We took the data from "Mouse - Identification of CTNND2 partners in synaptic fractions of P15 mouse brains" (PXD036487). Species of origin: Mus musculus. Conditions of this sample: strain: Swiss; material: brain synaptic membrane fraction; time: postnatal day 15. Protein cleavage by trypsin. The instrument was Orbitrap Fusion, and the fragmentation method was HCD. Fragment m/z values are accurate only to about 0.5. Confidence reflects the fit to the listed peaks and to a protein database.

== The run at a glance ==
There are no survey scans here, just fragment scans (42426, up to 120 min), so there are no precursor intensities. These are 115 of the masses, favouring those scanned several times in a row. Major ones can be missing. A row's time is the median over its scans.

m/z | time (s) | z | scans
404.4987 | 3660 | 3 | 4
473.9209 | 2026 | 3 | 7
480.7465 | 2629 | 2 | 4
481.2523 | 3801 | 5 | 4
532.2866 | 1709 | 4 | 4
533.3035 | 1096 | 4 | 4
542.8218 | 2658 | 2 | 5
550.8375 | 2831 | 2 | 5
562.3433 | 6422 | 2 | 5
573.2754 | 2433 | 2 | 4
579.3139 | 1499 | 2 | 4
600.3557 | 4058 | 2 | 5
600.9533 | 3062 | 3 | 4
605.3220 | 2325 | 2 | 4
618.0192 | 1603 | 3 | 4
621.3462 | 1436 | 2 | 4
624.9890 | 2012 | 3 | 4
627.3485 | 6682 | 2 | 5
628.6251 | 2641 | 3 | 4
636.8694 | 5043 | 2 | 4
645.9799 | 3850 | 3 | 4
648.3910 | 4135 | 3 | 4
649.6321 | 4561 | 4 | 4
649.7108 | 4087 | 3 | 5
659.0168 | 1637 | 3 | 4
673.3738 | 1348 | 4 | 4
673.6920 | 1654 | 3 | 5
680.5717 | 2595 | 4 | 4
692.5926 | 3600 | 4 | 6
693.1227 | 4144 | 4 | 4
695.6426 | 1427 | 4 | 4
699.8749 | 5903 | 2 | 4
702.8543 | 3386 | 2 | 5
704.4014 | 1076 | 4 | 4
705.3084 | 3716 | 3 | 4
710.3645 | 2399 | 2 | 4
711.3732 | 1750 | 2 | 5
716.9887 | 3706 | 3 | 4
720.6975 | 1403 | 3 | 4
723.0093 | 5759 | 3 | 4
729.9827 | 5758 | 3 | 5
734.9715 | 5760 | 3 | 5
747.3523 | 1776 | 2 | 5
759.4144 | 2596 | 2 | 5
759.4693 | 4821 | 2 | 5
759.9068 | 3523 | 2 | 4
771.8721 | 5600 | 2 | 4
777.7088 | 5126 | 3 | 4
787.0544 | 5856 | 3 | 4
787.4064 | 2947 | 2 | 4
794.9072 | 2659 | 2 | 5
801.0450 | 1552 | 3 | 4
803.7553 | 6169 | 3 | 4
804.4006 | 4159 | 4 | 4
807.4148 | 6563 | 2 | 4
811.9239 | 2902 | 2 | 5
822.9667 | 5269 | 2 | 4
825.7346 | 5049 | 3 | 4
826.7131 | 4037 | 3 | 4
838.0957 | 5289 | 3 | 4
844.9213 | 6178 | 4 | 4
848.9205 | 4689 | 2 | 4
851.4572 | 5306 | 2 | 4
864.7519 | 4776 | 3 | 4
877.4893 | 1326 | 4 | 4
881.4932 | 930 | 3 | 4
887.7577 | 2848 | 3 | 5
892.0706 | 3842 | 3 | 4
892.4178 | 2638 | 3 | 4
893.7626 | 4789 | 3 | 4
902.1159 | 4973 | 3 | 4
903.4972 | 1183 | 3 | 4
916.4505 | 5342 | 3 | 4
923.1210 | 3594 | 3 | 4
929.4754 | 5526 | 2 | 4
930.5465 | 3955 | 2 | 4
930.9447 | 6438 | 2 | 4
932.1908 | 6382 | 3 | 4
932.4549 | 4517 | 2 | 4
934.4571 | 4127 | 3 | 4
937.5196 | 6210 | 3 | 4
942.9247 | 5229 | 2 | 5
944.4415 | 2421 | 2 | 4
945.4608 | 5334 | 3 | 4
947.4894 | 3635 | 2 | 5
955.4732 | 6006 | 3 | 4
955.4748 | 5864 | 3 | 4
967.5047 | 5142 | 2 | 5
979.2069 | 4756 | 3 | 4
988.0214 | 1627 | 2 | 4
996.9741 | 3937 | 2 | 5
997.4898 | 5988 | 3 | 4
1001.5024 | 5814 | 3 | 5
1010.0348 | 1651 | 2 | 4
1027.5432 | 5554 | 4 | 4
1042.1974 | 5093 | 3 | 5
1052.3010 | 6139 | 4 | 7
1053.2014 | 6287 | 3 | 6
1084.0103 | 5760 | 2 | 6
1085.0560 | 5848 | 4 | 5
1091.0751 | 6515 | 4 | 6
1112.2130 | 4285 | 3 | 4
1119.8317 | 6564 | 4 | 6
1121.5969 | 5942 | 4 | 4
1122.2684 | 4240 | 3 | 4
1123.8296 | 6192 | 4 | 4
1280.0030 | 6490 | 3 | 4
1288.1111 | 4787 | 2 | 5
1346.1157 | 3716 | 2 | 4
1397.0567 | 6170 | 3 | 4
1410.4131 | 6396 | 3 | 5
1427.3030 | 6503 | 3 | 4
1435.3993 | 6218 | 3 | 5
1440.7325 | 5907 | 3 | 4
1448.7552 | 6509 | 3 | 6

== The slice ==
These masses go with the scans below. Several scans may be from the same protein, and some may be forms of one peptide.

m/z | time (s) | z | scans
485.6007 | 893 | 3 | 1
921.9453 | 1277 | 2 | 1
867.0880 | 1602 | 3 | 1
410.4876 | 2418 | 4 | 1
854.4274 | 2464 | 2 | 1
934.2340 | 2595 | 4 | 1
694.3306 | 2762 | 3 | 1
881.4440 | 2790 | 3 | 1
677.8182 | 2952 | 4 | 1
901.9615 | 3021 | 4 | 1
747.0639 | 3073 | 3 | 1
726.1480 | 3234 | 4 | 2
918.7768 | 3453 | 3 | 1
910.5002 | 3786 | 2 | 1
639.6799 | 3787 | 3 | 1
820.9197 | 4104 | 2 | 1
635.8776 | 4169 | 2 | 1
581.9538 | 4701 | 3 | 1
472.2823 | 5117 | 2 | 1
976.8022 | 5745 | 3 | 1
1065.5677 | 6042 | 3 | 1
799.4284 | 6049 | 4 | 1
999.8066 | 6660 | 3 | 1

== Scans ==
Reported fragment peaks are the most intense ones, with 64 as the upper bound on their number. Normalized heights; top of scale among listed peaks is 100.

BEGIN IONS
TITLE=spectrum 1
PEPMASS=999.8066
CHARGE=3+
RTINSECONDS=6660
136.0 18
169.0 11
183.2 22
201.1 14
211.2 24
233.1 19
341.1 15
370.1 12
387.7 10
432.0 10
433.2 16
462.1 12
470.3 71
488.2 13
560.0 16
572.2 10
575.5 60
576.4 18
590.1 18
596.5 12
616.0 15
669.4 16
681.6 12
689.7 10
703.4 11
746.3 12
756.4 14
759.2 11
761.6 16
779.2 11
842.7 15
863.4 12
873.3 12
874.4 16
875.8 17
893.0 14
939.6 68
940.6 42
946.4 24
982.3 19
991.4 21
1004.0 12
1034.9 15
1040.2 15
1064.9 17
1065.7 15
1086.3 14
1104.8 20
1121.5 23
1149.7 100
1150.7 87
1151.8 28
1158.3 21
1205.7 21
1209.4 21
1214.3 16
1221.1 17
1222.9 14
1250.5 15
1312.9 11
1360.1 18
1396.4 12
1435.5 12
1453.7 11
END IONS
Matched peaks:
m/z 939.6: y9
m/z 470.3: y9++
m/z 1149.7: y11
m/z 575.5: y11++
m/z 233.1: b2
m/z 703.4: b6
m/z 1121.5: b10
m/z 1250.5: b11
m/z 572.2: b5-H2O
m/z 873.3: b8-H2O
m/z 863.4: a8
m/z 874.4: y17++ or b8-NH3
m/z 940.6: y9 M+1
m/z 1150.7: y11 M+1
Candidate peptides: {"TMLEDLGMDDEGDDDPVPLPNVNAAILK": "90%"}

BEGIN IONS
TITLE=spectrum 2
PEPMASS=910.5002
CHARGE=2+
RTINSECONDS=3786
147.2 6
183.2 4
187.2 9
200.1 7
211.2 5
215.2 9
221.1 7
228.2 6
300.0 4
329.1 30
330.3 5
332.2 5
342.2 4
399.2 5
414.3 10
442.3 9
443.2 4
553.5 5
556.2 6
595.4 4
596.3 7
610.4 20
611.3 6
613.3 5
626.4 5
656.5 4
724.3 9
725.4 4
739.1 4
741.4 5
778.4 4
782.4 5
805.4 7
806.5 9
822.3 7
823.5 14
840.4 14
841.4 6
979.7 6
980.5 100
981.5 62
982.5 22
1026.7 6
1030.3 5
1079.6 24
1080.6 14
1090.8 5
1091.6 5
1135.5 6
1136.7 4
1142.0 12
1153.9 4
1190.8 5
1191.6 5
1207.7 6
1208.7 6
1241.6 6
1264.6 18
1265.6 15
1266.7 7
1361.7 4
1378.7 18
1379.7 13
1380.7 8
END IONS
Matched peaks:
m/z 147.2: y1
m/z 553.5: y5
m/z 610.4: y6
m/z 725.4: y7
m/z 782.4: y8
m/z 980.5: y10
m/z 1079.6: y11
m/z 1207.7: y12
m/z 1264.6: y13
m/z 1378.7: y14
m/z 215.2: b2
m/z 329.1: b3
m/z 442.3: b4
m/z 556.2: b5
m/z 613.3: b6
m/z 741.4: b7
m/z 840.4: b8
m/z 228.2: y2-H2O
m/z 342.2: y3-NH3
m/z 1361.7: y14-NH3
m/z 596.3: b6-NH3
m/z 724.3: b7-NH3
m/z 823.5: b8-NH3
m/z 187.2: a2
m/z 414.3: a4
m/z 611.3: y6 M+1
m/z 841.4: b8 M+1
m/z 981.5: y10 M+1
m/z 1080.6: y11 M+1
m/z 1265.6: y13 M+1
m/z 1379.7: y14 M+1
Candidate peptides: {"TLNINGQVPTGDGPPLVK": "99%"}

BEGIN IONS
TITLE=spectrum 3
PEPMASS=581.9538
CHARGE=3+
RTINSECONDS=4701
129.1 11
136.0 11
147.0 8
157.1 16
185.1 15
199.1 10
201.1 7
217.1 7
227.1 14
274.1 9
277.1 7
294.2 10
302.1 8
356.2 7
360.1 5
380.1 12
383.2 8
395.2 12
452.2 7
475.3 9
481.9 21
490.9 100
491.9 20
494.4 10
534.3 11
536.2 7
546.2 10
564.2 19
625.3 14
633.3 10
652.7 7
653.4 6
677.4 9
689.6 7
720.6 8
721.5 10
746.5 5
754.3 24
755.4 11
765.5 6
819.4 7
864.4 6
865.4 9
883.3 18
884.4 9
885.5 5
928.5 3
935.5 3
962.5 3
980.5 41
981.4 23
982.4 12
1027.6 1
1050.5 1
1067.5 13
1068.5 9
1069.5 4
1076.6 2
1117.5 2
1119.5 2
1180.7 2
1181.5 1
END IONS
Matched peaks:
m/z 147.0: y1
m/z 294.2: y2
m/z 395.2: y3
m/z 625.3: y5
m/z 754.3: y6
m/z 883.3: y7
m/z 980.5: y8
m/z 490.9: y8++
m/z 1067.5: y9
m/z 534.3: y9++
m/z 1180.7: y10
m/z 185.1: b2
m/z 201.1: b4++
m/z 564.2: b5
m/z 677.4: b6
m/z 1119.5: b10
m/z 129.1: y1-H2O
m/z 277.1: y2-NH3
m/z 865.4: y7-H2O
m/z 481.9: y8-H2O++
m/z 546.2: b5-H2O
m/z 157.1: a2
m/z 536.2: a5
m/z 383.2: b4-H2O or b7++
m/z 136.0: immonium Y
m/z 755.4: y6 M+1
m/z 884.4: y7 M+1
m/z 981.4: y8 M+1
m/z 1068.5: y9 M+1
m/z 1181.5: y10 M+1
Candidate peptides: {"LASEYLSPEEMVTFK": "99%"}

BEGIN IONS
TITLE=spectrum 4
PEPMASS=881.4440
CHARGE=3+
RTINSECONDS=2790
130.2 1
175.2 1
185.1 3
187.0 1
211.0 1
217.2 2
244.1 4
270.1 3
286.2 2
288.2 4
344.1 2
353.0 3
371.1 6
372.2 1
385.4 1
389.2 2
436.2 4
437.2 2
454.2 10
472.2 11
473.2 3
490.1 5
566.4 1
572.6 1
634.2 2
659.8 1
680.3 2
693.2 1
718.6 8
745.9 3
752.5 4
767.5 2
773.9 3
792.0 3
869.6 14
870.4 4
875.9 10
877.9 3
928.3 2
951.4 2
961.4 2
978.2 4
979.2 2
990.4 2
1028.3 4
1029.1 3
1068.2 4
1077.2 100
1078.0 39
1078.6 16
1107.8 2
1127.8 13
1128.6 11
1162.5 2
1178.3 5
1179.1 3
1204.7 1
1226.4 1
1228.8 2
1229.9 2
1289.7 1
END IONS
Matched peaks:
m/z 244.1: y2
m/z 951.4: y9
m/z 792.0: y15++
m/z 1077.2: y21++
m/z 718.6: y21+++
m/z 1127.8: y22++
m/z 1178.3: y23++
m/z 288.2: b3
m/z 490.1: b5
m/z 1068.2: y21-H2O++
m/z 270.1: b3-H2O
m/z 371.1: b4-H2O
m/z 472.2: b5-H2O
m/z 372.2: b4-H2O M+1
m/z 473.2: b5-H2O M+1
Candidate peptides: {"ADTTTPTTSAITASRSESPPPLSEPK": "90%"}

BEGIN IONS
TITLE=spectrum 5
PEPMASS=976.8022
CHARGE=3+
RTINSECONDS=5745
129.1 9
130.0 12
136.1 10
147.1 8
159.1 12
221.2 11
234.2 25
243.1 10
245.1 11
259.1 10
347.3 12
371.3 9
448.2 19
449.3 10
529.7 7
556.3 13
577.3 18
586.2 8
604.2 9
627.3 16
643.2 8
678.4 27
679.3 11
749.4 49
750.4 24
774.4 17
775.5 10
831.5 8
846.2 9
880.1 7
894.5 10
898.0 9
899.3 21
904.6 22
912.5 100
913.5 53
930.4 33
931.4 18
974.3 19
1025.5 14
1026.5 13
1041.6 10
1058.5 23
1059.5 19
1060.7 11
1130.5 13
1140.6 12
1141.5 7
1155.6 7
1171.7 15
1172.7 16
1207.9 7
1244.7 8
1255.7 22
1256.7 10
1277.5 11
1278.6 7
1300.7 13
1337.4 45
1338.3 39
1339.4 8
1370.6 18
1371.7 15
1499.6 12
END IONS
Matched peaks:
m/z 147.1: y1
m/z 234.2: y2
m/z 347.3: y3
m/z 448.2: y4
m/z 577.3: y5
m/z 678.4: y6
m/z 749.4: y7
m/z 912.5: y8
m/z 1025.5: y9
m/z 1140.6: y10
m/z 1255.7: y11
m/z 1370.6: y12
m/z 1499.6: y13
m/z 371.3: b4
m/z 556.3: b6
m/z 627.3: b7
m/z 774.4: b8
m/z 831.5: b9
m/z 930.4: b10
m/z 1058.5: b12
m/z 529.7: b12++
m/z 1171.7: b13
m/z 1300.7: b14
m/z 129.1: y1-H2O
m/z 130.0: y1-NH3
m/z 136.1: immonium Y
m/z 679.3: y6 M+1
m/z 750.4: y7 M+1
m/z 775.5: b8 M+1
m/z 913.5: y8 M+1
m/z 931.4: b10 M+1
m/z 1059.5: b12 M+1
m/z 1141.5: y10 M+1
m/z 1256.7: y11 M+1
m/z 1371.7: y12 M+1
Candidate peptides: {"LGISGQAFGVGALEEEDDDIYATETLSK": "99%"}

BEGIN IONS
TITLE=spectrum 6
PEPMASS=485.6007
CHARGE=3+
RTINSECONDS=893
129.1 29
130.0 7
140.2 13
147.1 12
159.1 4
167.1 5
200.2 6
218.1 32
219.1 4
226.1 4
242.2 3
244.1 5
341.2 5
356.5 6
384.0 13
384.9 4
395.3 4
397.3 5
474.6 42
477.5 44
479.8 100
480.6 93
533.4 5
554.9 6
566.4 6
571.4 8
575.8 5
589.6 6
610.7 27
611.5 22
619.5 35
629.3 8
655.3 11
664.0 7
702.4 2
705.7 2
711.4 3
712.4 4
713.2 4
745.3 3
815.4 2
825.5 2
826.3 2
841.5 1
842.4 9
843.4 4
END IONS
Matched peaks: none
Candidate peptides: no reliable match

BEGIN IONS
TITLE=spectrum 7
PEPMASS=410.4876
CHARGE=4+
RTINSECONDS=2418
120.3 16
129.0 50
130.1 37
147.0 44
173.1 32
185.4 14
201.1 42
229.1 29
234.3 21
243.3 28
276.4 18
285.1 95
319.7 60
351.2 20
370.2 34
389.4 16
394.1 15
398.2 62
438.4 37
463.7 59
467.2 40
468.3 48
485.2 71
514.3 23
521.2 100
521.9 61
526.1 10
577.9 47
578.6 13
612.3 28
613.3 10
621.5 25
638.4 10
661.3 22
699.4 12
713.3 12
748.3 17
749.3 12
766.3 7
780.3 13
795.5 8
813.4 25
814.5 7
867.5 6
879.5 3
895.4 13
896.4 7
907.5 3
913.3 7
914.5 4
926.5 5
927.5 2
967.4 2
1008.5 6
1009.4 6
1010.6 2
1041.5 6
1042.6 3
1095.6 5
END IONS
Matched peaks:
m/z 147.0: y1
m/z 699.4: y6
m/z 813.4: y7
m/z 926.5: y8
m/z 463.7: y8++
m/z 1041.5: y9
m/z 521.2: y9++
m/z 577.9: y10++
m/z 621.5: y11++
m/z 285.1: b2
m/z 398.2: b3
m/z 485.2: b4
m/z 243.3: b4++
m/z 713.3: b6
m/z 795.5: y7-H2O
m/z 612.3: y11-H2O++
m/z 467.2: b4-H2O
m/z 370.2: a3
m/z 129.0: a1 or y1-H2O
m/z 814.5: y7 M+1
m/z 927.5: y8 M+1
m/z 1042.6: y9 M+1
Candidate peptides: {"RQLSLDINRLPGEK": "99%"}

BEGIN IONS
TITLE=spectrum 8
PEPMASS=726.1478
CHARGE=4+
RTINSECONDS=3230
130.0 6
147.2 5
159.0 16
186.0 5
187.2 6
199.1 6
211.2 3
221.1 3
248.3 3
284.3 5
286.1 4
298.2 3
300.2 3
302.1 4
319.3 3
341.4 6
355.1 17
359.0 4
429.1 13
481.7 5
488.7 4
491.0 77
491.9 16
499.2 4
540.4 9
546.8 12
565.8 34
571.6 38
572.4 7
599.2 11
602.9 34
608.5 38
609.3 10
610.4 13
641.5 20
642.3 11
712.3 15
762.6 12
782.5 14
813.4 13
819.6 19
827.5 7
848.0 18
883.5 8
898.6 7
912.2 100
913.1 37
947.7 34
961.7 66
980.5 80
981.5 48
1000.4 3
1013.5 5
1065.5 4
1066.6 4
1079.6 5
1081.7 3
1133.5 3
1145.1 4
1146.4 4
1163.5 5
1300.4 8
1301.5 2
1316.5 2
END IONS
Compared with scan 2, the neutral mass is about 1081.58 Da heavier. Recurring here: that scan's y1, y6, y8, y10 and y11.
Matched peaks:
m/z 147.2: y1
m/z 610.4: y6
m/z 782.5: y8
m/z 883.5: y9
m/z 980.5: y10
m/z 491.0: y10++
m/z 1079.6: y11
m/z 540.4: y11++
m/z 298.2: b5++
m/z 762.6: b13++
m/z 819.6: b14++
m/z 546.8: b14+++
m/z 848.0: b15++
m/z 565.8: b15+++
m/z 912.2: b16++
m/z 608.5: b16+++
m/z 961.7: b17++
m/z 641.5: b17+++
m/z 130.0: y1-NH3
m/z 1145.1: y22-H2O++
m/z 1065.5: b9-NH3
m/z 981.5: y10 M+1
m/z 1066.6: b9-NH3 M+1
Candidate peptides: {"RLSTHSPFRTLNINGQVPTGDGPPLVK": "99%"}

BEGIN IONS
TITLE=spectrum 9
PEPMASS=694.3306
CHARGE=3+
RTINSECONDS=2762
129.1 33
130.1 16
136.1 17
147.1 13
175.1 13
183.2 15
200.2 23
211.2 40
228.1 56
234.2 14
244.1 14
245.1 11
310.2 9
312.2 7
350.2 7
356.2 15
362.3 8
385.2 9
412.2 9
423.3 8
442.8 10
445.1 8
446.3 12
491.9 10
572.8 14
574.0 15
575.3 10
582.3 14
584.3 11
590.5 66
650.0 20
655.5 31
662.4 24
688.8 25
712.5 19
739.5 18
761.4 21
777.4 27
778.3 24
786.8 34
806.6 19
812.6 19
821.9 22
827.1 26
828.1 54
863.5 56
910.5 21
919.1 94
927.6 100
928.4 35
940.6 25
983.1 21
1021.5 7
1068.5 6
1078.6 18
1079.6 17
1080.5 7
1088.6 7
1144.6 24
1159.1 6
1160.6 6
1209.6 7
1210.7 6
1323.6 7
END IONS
Matched peaks:
m/z 147.1: y1
m/z 234.2: y2
m/z 362.3: y3
m/z 1021.5: y8
m/z 1078.6: y9
m/z 1209.6: y10
m/z 1323.6: y11
m/z 828.1: y14++
m/z 863.5: y15++
m/z 927.6: y16++
m/z 228.1: b2
m/z 356.2: b3
m/z 129.1: y1-H2O
m/z 211.2: b2-NH3
m/z 200.2: a2
m/z 662.4: y5 or y11++
m/z 777.4: y6 or y13++
m/z 1210.7: y10 M+1
Candidate peptides: {"VQQATTENMGLMDNWKSK": "99%"}

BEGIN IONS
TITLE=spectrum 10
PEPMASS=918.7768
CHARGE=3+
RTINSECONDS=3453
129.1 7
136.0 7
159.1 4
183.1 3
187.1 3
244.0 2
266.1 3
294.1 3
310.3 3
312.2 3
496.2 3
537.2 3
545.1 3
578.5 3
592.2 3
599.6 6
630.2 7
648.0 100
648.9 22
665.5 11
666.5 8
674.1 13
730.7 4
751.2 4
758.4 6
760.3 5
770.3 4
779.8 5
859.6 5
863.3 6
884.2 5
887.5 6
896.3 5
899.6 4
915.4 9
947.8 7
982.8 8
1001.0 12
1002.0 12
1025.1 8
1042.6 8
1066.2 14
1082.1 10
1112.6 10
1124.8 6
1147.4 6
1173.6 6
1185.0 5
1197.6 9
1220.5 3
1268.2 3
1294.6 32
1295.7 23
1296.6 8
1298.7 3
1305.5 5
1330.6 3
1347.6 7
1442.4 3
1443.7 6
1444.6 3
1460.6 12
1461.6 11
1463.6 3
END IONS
Matched peaks:
m/z 630.2: y6
m/z 758.4: y7
m/z 887.5: y8
m/z 1197.6: y12
m/z 1294.6: y13
m/z 648.0: y13++
m/z 496.2: b4
m/z 1347.6: b12
m/z 674.1: b12++
m/z 1460.6: b13
m/z 730.7: b13++
m/z 751.2: b7-H2O
m/z 1330.6: b12-NH3
m/z 136.0: immonium Y
m/z 1295.7: y13 M+1
m/z 1461.6: b13 M+1
Candidate peptides: {"QMHVSSVDYGNELPPAAAEQPTSIGR": "90%"}

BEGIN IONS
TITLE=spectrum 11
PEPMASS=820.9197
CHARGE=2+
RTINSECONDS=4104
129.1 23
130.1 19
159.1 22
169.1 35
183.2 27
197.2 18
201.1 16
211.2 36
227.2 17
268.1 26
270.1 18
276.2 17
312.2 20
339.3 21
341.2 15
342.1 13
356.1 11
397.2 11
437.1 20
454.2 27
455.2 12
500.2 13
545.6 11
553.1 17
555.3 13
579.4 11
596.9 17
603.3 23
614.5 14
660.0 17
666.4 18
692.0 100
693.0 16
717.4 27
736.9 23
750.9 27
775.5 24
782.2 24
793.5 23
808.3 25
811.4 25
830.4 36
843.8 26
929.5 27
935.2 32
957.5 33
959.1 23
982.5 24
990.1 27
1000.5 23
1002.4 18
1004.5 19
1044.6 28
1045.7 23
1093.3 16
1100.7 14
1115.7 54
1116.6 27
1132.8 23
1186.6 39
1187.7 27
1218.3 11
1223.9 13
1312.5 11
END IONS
Matched peaks:
m/z 603.3: y5
m/z 717.4: y6
m/z 830.4: y7
m/z 929.5: y8
m/z 1044.6: y9
m/z 1115.7: y10
m/z 1186.6: y11
m/z 692.0: y13++
m/z 356.1: b3
m/z 455.2: b4
m/z 811.4: b8
m/z 341.2: y3-H2O
m/z 437.1: b4-H2O
m/z 1045.7: y9 M+1
m/z 1116.6: y10 M+1
m/z 1187.7: y11 M+1
Candidate peptides: {"EEPVAADVINPM(ox)ALR": "99%"}

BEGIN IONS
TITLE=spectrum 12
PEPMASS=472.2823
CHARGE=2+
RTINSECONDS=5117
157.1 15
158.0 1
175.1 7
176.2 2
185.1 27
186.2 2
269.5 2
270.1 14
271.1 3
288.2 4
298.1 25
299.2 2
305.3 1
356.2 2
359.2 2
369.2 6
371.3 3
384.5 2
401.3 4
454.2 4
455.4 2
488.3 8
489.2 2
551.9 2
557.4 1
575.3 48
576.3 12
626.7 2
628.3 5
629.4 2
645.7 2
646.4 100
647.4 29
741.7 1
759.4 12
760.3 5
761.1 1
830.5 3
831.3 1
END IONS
Matched peaks:
m/z 175.1: y1
m/z 401.3: y3
m/z 488.3: y4
m/z 575.3: y5
m/z 646.4: y6
m/z 759.4: y7
m/z 830.5: y8
m/z 185.1: b2
m/z 298.1: b3
m/z 369.2: b4
m/z 371.3: y7-H2O++
m/z 157.1: a2 or y1-H2O
m/z 270.1: a3 or y2-H2O
m/z 489.2: y4 M+1
m/z 576.3: y5 M+1
m/z 647.4: y6 M+1
m/z 760.3: y7 M+1
m/z 831.3: y8 M+1
Candidate peptides: {"(ac)-AAIASSLIR": "95%"}

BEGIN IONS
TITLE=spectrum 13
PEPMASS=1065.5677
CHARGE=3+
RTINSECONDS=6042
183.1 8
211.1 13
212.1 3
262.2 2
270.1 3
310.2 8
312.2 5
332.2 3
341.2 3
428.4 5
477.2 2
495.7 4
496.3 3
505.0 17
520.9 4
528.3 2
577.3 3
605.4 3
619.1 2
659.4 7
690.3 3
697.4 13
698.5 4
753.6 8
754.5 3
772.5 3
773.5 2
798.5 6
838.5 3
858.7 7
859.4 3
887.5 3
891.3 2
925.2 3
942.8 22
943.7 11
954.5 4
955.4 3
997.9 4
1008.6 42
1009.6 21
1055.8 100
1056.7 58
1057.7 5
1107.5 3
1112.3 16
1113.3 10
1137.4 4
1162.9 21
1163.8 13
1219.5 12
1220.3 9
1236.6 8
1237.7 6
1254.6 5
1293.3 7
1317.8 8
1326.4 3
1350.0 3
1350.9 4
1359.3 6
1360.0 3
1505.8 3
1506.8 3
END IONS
Matched peaks:
m/z 528.3: y4
m/z 520.9: y9++
m/z 1236.6: y11
m/z 1505.8: y14
m/z 753.6: y14++
m/z 858.7: y16++
m/z 942.8: y18++
m/z 1055.8: y20++
m/z 1112.3: y21++
m/z 1162.9: y22++
m/z 1219.5: y23++
m/z 1350.0: y25++
m/z 838.5: y7-H2O
m/z 332.2: b3-H2O
m/z 954.5: b8-H2O
m/z 1237.7: y11 M+1
m/z 1506.8: y14 M+1
Candidate peptides: {"YSVFNFLTLPEPAPLPTAPVPSEKAPQQR": "90%"}

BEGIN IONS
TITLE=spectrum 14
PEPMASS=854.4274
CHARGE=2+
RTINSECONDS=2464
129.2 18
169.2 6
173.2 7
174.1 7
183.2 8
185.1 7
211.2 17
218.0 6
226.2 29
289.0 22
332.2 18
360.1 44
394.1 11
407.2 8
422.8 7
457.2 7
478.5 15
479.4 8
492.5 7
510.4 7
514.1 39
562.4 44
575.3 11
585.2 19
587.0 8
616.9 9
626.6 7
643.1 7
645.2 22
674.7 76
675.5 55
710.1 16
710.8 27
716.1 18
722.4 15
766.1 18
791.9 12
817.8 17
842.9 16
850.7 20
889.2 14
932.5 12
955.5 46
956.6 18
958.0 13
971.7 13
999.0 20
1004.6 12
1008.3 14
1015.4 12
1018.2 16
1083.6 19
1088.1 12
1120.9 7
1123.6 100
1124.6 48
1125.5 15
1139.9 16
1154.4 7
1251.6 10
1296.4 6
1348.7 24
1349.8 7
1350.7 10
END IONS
Matched peaks:
m/z 645.2: y6
m/z 955.5: y10
m/z 478.5: y10++
m/z 1123.6: y12
m/z 562.4: y12++
m/z 1251.6: y14
m/z 626.6: y14++
m/z 1348.7: y15
m/z 674.7: y15++
m/z 174.1: b1
m/z 289.0: b2
m/z 360.1: b3
m/z 457.2: b4
m/z 585.2: b6
m/z 332.2: a3
m/z 514.1: b5 or y11++
m/z 956.6: y10 M+1
m/z 1124.6: y12 M+1
m/z 1349.8: y15 M+1
Candidate peptides: {"(ac)-MDAPGAPAPAAAPSSARK": "99%"}

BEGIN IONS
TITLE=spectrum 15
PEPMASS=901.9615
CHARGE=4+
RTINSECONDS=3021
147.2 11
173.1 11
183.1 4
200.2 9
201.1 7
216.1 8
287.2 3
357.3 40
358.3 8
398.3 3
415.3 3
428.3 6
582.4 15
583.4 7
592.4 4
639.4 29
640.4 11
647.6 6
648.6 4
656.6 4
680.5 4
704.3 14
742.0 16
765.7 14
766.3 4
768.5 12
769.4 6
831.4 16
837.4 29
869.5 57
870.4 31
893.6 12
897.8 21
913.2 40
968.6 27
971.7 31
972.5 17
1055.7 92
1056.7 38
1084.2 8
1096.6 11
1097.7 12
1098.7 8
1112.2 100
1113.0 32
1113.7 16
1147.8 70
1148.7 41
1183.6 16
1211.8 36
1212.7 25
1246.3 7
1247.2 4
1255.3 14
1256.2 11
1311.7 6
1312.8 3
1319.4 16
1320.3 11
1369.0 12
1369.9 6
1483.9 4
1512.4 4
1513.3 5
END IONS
Matched peaks:
m/z 147.2: y1
m/z 357.3: y3
m/z 428.3: y4
m/z 582.4: y6
m/z 639.4: y7
m/z 768.5: y8
m/z 869.5: y9
m/z 968.6: y10
m/z 1096.6: y11
m/z 1183.6: y12
m/z 592.4: y12++
m/z 1311.7: y13
m/z 656.6: y13++
m/z 971.7: b20++
m/z 1055.7: b22++
m/z 704.3: b22+++
m/z 1112.2: b23++
m/z 742.0: b23+++
m/z 1147.8: b24++
m/z 765.7: b24+++
m/z 1211.8: b25++
m/z 1255.3: b26++
m/z 837.4: b26+++
m/z 1319.4: b27++
m/z 1369.0: b28++
m/z 913.2: b28+++
m/z 1483.9: b30++
m/z 1512.4: b31++
m/z 183.1: b2-H2O
m/z 1246.3: b26-H2O++
m/z 173.1: a2
m/z 897.8: precursor-H2O++++
m/z 358.3: y3 M+1
m/z 583.4: y6 M+1
m/z 640.4: y7 M+1
m/z 769.4: y8 M+1
m/z 870.4: y9 M+1
m/z 1312.8: y13 M+1
Candidate peptides: {"SLDGAAAAESTDRSPRPTSAPAIAQSQVTEGPGAPIK": "90%"}

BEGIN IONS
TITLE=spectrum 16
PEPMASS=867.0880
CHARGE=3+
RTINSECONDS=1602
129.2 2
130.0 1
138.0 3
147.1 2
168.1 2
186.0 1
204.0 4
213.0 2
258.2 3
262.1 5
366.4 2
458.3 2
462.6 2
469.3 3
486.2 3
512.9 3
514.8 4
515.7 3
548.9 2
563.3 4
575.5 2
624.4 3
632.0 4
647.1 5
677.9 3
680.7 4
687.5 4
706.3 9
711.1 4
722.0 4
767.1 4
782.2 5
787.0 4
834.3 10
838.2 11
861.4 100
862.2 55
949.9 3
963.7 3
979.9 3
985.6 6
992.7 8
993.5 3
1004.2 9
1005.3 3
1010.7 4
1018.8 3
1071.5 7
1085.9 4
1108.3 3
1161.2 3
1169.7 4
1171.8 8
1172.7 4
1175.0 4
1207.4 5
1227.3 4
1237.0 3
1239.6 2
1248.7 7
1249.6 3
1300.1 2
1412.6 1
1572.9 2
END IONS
Matched peaks:
m/z 147.1: y1
m/z 262.1: y2
m/z 563.3: y5
m/z 514.8: y9++
m/z 992.7: y18++
m/z 1171.8: y22++
m/z 258.2: b2
m/z 722.0: b14++
m/z 1169.7: b22++
m/z 486.2: b5-NH3
m/z 861.4: precursor-H2O+++
Candidate peptides: {"QESSALGSKEEQAPEPRPDTTVDK": "90%"}

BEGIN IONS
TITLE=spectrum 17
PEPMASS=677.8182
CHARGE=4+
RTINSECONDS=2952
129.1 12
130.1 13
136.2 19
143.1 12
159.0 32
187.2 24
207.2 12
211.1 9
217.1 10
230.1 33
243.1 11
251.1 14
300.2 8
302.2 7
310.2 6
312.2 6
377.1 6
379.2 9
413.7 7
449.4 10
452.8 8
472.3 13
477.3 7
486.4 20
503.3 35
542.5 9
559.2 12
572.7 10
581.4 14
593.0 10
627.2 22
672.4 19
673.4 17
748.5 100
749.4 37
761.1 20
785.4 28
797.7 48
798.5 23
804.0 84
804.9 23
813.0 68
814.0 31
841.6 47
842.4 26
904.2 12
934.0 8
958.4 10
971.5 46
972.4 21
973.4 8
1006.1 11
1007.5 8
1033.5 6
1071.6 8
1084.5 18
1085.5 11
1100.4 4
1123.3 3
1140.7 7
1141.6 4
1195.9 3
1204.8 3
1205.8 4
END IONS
Matched peaks:
m/z 503.3: y5
m/z 452.8: y8++
m/z 1033.5: y9
m/z 581.4: y10++
m/z 748.5: y13++
m/z 813.0: y14++
m/z 934.0: y16++
m/z 761.1: y19+++
m/z 841.6: y21+++
m/z 187.2: b2
m/z 300.2: b3
m/z 971.5: b8
m/z 486.4: b8++
m/z 1084.5: b9
m/z 797.7: b20+++
m/z 302.2: y3-NH3
m/z 804.0: y20+++ or y14-H2O++
m/z 136.2: immonium Y
m/z 159.0: immonium W
m/z 972.4: b8 M+1
m/z 1085.5: b9 M+1
Candidate peptides: {"DALQREEELEGNYQESWKPSGSR": "99%"}

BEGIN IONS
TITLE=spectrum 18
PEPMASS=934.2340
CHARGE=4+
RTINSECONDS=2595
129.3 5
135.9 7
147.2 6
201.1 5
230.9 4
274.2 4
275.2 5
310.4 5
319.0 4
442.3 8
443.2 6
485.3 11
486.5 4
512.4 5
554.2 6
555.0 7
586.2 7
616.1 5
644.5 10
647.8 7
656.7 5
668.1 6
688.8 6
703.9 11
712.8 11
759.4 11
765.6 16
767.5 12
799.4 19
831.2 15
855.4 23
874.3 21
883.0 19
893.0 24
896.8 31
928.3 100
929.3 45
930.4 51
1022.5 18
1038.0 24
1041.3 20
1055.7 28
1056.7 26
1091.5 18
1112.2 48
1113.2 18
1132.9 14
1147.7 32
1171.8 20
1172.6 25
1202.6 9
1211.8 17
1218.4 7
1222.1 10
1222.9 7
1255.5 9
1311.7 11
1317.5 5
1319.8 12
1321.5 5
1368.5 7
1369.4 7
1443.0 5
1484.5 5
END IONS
Matched peaks:
m/z 147.2: y1
m/z 275.2: y2
m/z 485.3: y4
m/z 767.5: y8
m/z 1311.7: y13
m/z 201.1: b2
m/z 586.2: b7
m/z 1055.7: b22++
m/z 1112.2: b23++
m/z 1147.7: b24++
m/z 765.6: b24+++
m/z 1211.8: b25++
m/z 1255.5: b26++
m/z 855.4: b10-H2O
m/z 1202.6: b25-H2O++
m/z 896.8: y9 or y18++
m/z 486.5: y4 M+1
Candidate peptides: {"SLDGAAAAESTDRSPRPTSAPAIAQSQVTEGPGAPIKK with an M+1 precursor": "85%"}

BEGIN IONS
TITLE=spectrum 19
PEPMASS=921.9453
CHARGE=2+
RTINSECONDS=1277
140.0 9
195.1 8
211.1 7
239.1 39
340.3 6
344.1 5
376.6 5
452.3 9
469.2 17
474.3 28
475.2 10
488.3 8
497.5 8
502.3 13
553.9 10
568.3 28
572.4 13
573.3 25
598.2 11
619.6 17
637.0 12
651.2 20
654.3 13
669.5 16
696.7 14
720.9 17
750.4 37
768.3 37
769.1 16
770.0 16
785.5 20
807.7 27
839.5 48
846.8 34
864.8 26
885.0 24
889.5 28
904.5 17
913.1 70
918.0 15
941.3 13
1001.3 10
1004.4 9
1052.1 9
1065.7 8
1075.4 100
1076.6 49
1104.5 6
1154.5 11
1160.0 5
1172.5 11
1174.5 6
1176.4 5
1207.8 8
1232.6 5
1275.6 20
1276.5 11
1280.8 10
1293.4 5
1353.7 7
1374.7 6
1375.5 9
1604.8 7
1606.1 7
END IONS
Matched peaks:
m/z 1075.4: y10
m/z 1174.5: y11
m/z 1275.6: y12
m/z 1374.7: y13
m/z 1604.8: y15
m/z 239.1: b2
m/z 340.3: b3
m/z 469.2: b4
m/z 568.3: b5
m/z 768.3: b7
m/z 651.2: b6-H2O
m/z 750.4: b7-H2O
m/z 211.1: a2
m/z 913.1: precursor-H2O++
m/z 769.1: b7 M+1
m/z 1076.6: y10 M+1
m/z 1276.5: y12 M+1
Candidate peptides: {"THTEVTVPTSNGDQTQK": "99%"}

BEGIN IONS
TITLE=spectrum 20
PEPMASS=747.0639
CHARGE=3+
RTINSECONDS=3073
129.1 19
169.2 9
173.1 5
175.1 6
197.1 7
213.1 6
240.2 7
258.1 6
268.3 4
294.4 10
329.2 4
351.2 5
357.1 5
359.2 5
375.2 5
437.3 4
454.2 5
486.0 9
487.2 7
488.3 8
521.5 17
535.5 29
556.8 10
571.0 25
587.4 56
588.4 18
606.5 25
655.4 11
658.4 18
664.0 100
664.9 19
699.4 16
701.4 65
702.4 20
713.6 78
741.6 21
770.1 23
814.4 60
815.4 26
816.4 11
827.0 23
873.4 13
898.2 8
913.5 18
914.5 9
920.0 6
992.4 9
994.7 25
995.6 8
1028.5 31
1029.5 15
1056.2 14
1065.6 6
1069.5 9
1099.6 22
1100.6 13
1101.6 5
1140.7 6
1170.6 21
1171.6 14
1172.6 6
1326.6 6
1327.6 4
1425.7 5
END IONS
Matched peaks:
m/z 175.1: y1
m/z 359.2: y3
m/z 587.4: y5
m/z 294.4: y5++
m/z 701.4: y6
m/z 351.2: y6++
m/z 814.4: y7
m/z 913.5: y8
m/z 1028.5: y9
m/z 1099.6: y10
m/z 1170.6: y11
m/z 1056.2: y20++
m/z 258.1: b2
m/z 329.2: b3
m/z 873.4: b8
m/z 437.3: b8++
m/z 486.0: b9++
m/z 1069.5: b10
m/z 535.5: b10++
m/z 1140.7: b11
m/z 571.0: b11++
m/z 606.5: b12++
m/z 1326.6: b13
m/z 664.0: b13++
m/z 1425.7: b14
m/z 713.6: b14++
m/z 770.1: b15++
m/z 827.0: b16++
m/z 240.2: b2-H2O
m/z 588.4: y5 M+1
m/z 702.4: y6 M+1
m/z 815.4: y7 M+1
m/z 914.5: y8 M+1
m/z 1029.5: y9 M+1
m/z 1100.6: y10 M+1
m/z 1171.6: y11 M+1
m/z 1327.6: b13 M+1
Candidate peptides: {"KEAGTKEEPVAADVINPMALR": "99%"}

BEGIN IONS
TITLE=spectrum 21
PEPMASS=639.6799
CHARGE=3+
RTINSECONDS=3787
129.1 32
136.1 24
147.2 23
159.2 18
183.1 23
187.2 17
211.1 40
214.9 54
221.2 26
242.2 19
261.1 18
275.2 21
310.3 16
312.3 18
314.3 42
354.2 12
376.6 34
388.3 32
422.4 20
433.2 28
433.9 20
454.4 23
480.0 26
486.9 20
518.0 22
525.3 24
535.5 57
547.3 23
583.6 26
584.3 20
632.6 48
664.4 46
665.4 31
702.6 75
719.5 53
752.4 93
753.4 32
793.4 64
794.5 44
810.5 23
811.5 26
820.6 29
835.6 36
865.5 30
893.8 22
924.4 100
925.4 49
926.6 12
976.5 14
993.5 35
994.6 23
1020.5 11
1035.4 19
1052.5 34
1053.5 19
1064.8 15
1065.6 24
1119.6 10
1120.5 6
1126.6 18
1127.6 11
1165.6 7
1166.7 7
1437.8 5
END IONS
Matched peaks:
m/z 147.2: y1
m/z 275.2: y2
m/z 388.3: y3
m/z 664.4: y5
m/z 793.4: y6
m/z 924.4: y7
m/z 1052.5: y8
m/z 1165.6: y9
m/z 583.6: y9++
m/z 314.3: b3
m/z 525.3: b5
m/z 752.4: b7
m/z 376.6: b7++
m/z 865.5: b8
m/z 433.2: b8++
m/z 993.5: b9
m/z 129.1: y1-H2O
m/z 518.0: y8-H2O++
m/z 136.1: immonium Y
m/z 753.4: b7 M+1
m/z 925.4: y7 M+1
m/z 994.6: b9 M+1
m/z 1053.5: y8 M+1
Candidate peptides: {"KGQPNLNLQMEYLLQK": "99%"}

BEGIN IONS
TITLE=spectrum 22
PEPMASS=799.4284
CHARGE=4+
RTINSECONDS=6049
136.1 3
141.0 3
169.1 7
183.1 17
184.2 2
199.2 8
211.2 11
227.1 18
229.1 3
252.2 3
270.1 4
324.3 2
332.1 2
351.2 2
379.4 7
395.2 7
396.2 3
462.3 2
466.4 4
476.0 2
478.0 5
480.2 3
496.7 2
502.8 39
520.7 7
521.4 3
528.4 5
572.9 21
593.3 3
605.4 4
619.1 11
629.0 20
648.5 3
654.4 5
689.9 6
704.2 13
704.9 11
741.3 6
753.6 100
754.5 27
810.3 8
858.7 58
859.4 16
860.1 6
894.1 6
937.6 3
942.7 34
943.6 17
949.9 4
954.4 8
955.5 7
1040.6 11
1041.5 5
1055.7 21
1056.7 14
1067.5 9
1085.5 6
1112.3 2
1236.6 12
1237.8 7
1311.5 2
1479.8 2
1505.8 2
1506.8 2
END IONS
Same neutral mass as scan 13, in a different charge state and at about the same time. Shared peaks include scan 13's y4, y11, y14, y14++, y16++, y18++, y20++ and y21++.
Matched peaks:
m/z 528.4: y4
m/z 1040.6: y9
m/z 1236.6: y11
m/z 619.1: y11++
m/z 654.4: y12++
m/z 1505.8: y14
m/z 753.6: y14++
m/z 502.8: y14+++
m/z 810.3: y15++
m/z 858.7: y16++
m/z 572.9: y16+++
m/z 942.7: y18++
m/z 629.0: y18+++
m/z 1055.7: y20++
m/z 704.2: y20+++
m/z 1112.3: y21++
m/z 1085.5: b9
m/z 1311.5: b11
m/z 1479.8: b13
m/z 593.3: b5-H2O
m/z 741.3: b6-NH3
m/z 954.4: b8-H2O
m/z 1067.5: b9-H2O
m/z 704.9: y13++ or b12++
m/z 1041.5: y9 M+1
m/z 1237.8: y11 M+1
m/z 1506.8: y14 M+1
Candidate peptides: {"YSVFNFLTLPEPAPLPTAPVPSEKAPQQR": "90%"}

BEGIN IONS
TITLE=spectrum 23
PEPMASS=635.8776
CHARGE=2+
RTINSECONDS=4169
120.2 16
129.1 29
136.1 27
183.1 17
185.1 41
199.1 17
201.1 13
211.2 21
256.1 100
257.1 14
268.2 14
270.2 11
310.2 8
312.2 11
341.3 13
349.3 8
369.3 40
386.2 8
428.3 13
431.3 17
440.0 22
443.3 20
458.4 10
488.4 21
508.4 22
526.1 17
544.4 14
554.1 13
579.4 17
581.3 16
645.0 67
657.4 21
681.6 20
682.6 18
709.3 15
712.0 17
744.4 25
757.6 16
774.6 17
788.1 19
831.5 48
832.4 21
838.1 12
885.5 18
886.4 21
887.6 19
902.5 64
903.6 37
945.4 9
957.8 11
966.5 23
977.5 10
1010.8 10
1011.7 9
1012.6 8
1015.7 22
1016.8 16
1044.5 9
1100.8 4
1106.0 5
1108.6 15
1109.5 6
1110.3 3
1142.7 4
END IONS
Matched peaks:
m/z 431.3: y3
m/z 544.4: y4
m/z 657.4: y5
m/z 744.4: y6
m/z 831.5: y7
m/z 902.5: y8
m/z 1015.7: y9
m/z 508.4: y9++
m/z 579.4: y11++
m/z 185.1: b2
m/z 256.1: b3
m/z 369.3: b4
m/z 129.1: y1-H2O
m/z 885.5: y8-NH3
m/z 709.3: b8-H2O
m/z 341.3: a4
m/z 832.4: y7 M+1
m/z 903.6: y8 M+1
m/z 1016.8: y9 M+1
Candidate peptides: {"(ac)-AAAIASSLIRQK": "99%"}

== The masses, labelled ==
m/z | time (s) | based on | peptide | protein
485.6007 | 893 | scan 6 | unknown | -
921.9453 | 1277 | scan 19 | THTEVTVPTSNGDQTQK | Epb41
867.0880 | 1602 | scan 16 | QESSALGSKEEQAPEPRPDTTVDK | Gpatch1
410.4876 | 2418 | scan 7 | RQLSLDINRLPGEK | Brd3
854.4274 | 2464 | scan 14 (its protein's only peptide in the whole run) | (ac)-MDAPGAPAPAAAPSSARK | Rhof (rests on one peptide)
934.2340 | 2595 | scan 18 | SLDGAAAAESTDRSPRPTSAPAIAQSQVTEGPGAPIKK with an M+1 precursor | Epb41
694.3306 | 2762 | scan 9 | VQQATTENMGLMDNWKSK | Clip2
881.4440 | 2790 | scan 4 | ADTTTPTTSAITASRSESPPPLSEPK | Brd3
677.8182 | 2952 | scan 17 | DALQREEELEGNYQESWKPSGSR | Eloa
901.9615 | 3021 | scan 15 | SLDGAAAAESTDRSPRPTSAPAIAQSQVTEGPGAPIK | Epb41
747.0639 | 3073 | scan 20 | KEAGTKEEPVAADVINPMALR | Sart1
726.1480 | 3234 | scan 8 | RLSTHSPFRTLNINGQVPTGDGPPLVK | Epb41
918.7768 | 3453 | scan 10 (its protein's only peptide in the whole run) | QMHVSSVDYGNELPPAAAEQPTSIGR | Syt6 (rests on one peptide)
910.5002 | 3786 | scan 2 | TLNINGQVPTGDGPPLVK | Epb41
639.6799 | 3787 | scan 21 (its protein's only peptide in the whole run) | KGQPNLNLQMEYLLQK | Ccdc59 (rests on one peptide)
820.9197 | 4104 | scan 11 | EEPVAADVINPM(ox)ALR | Sart1
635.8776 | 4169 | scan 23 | (ac)-AAAIASSLIRQK | Fgf13 (or a close relative)
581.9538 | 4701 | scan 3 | LASEYLSPEEMVTFK | Sart1
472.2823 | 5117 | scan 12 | (ac)-AAIASSLIR | Fgf13 (or a close relative)
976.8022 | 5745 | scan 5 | LGISGQAFGVGALEEEDDDIYATETLSK | Gpatch1
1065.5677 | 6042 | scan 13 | YSVFNFLTLPEPAPLPTAPVPSEKAPQQR | Gpatch1
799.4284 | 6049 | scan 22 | YSVFNFLTLPEPAPLPTAPVPSEKAPQQR | Gpatch1
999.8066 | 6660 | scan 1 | TMLEDLGMDDEGDDDPVPLPNVNAAILK | Skp1

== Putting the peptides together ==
- Scans 2, 8, 15, 18 and 19: 5 peptides of Protein 4.1 (Epb41, P48193). These scans cover residues 543-580, 613-629 and 701-727 of its 858 residues.
- Scans 3, 11 and 20: 3 peptides of U4/U6.U5 tri-snRNP-associated protein 1 (Sart1, Q9Z315). These scans cover residues 142-162 and 386-400 of its 806 residues.
- Scans 4 and 7: 2 peptides of Bromodomain-containing protein 3 (Brd3, Q8K2F0). These scans cover residues 245-270 and 579-592 of its 726 residues.
- Scans 5, 13, 16 and 22: 3 peptides of G patch domain-containing protein 1 (Gpatch1, Q9DBM1). These scans cover residues 280-307, 645-673 and 712-735 of its 930 residues.
- Scans 12 and 23: 2 peptides of Fibroblast growth factor 13 (Fgf13, P70377). These scans cover residues 2-13 of its 245 residues. Each could also come from a close relative.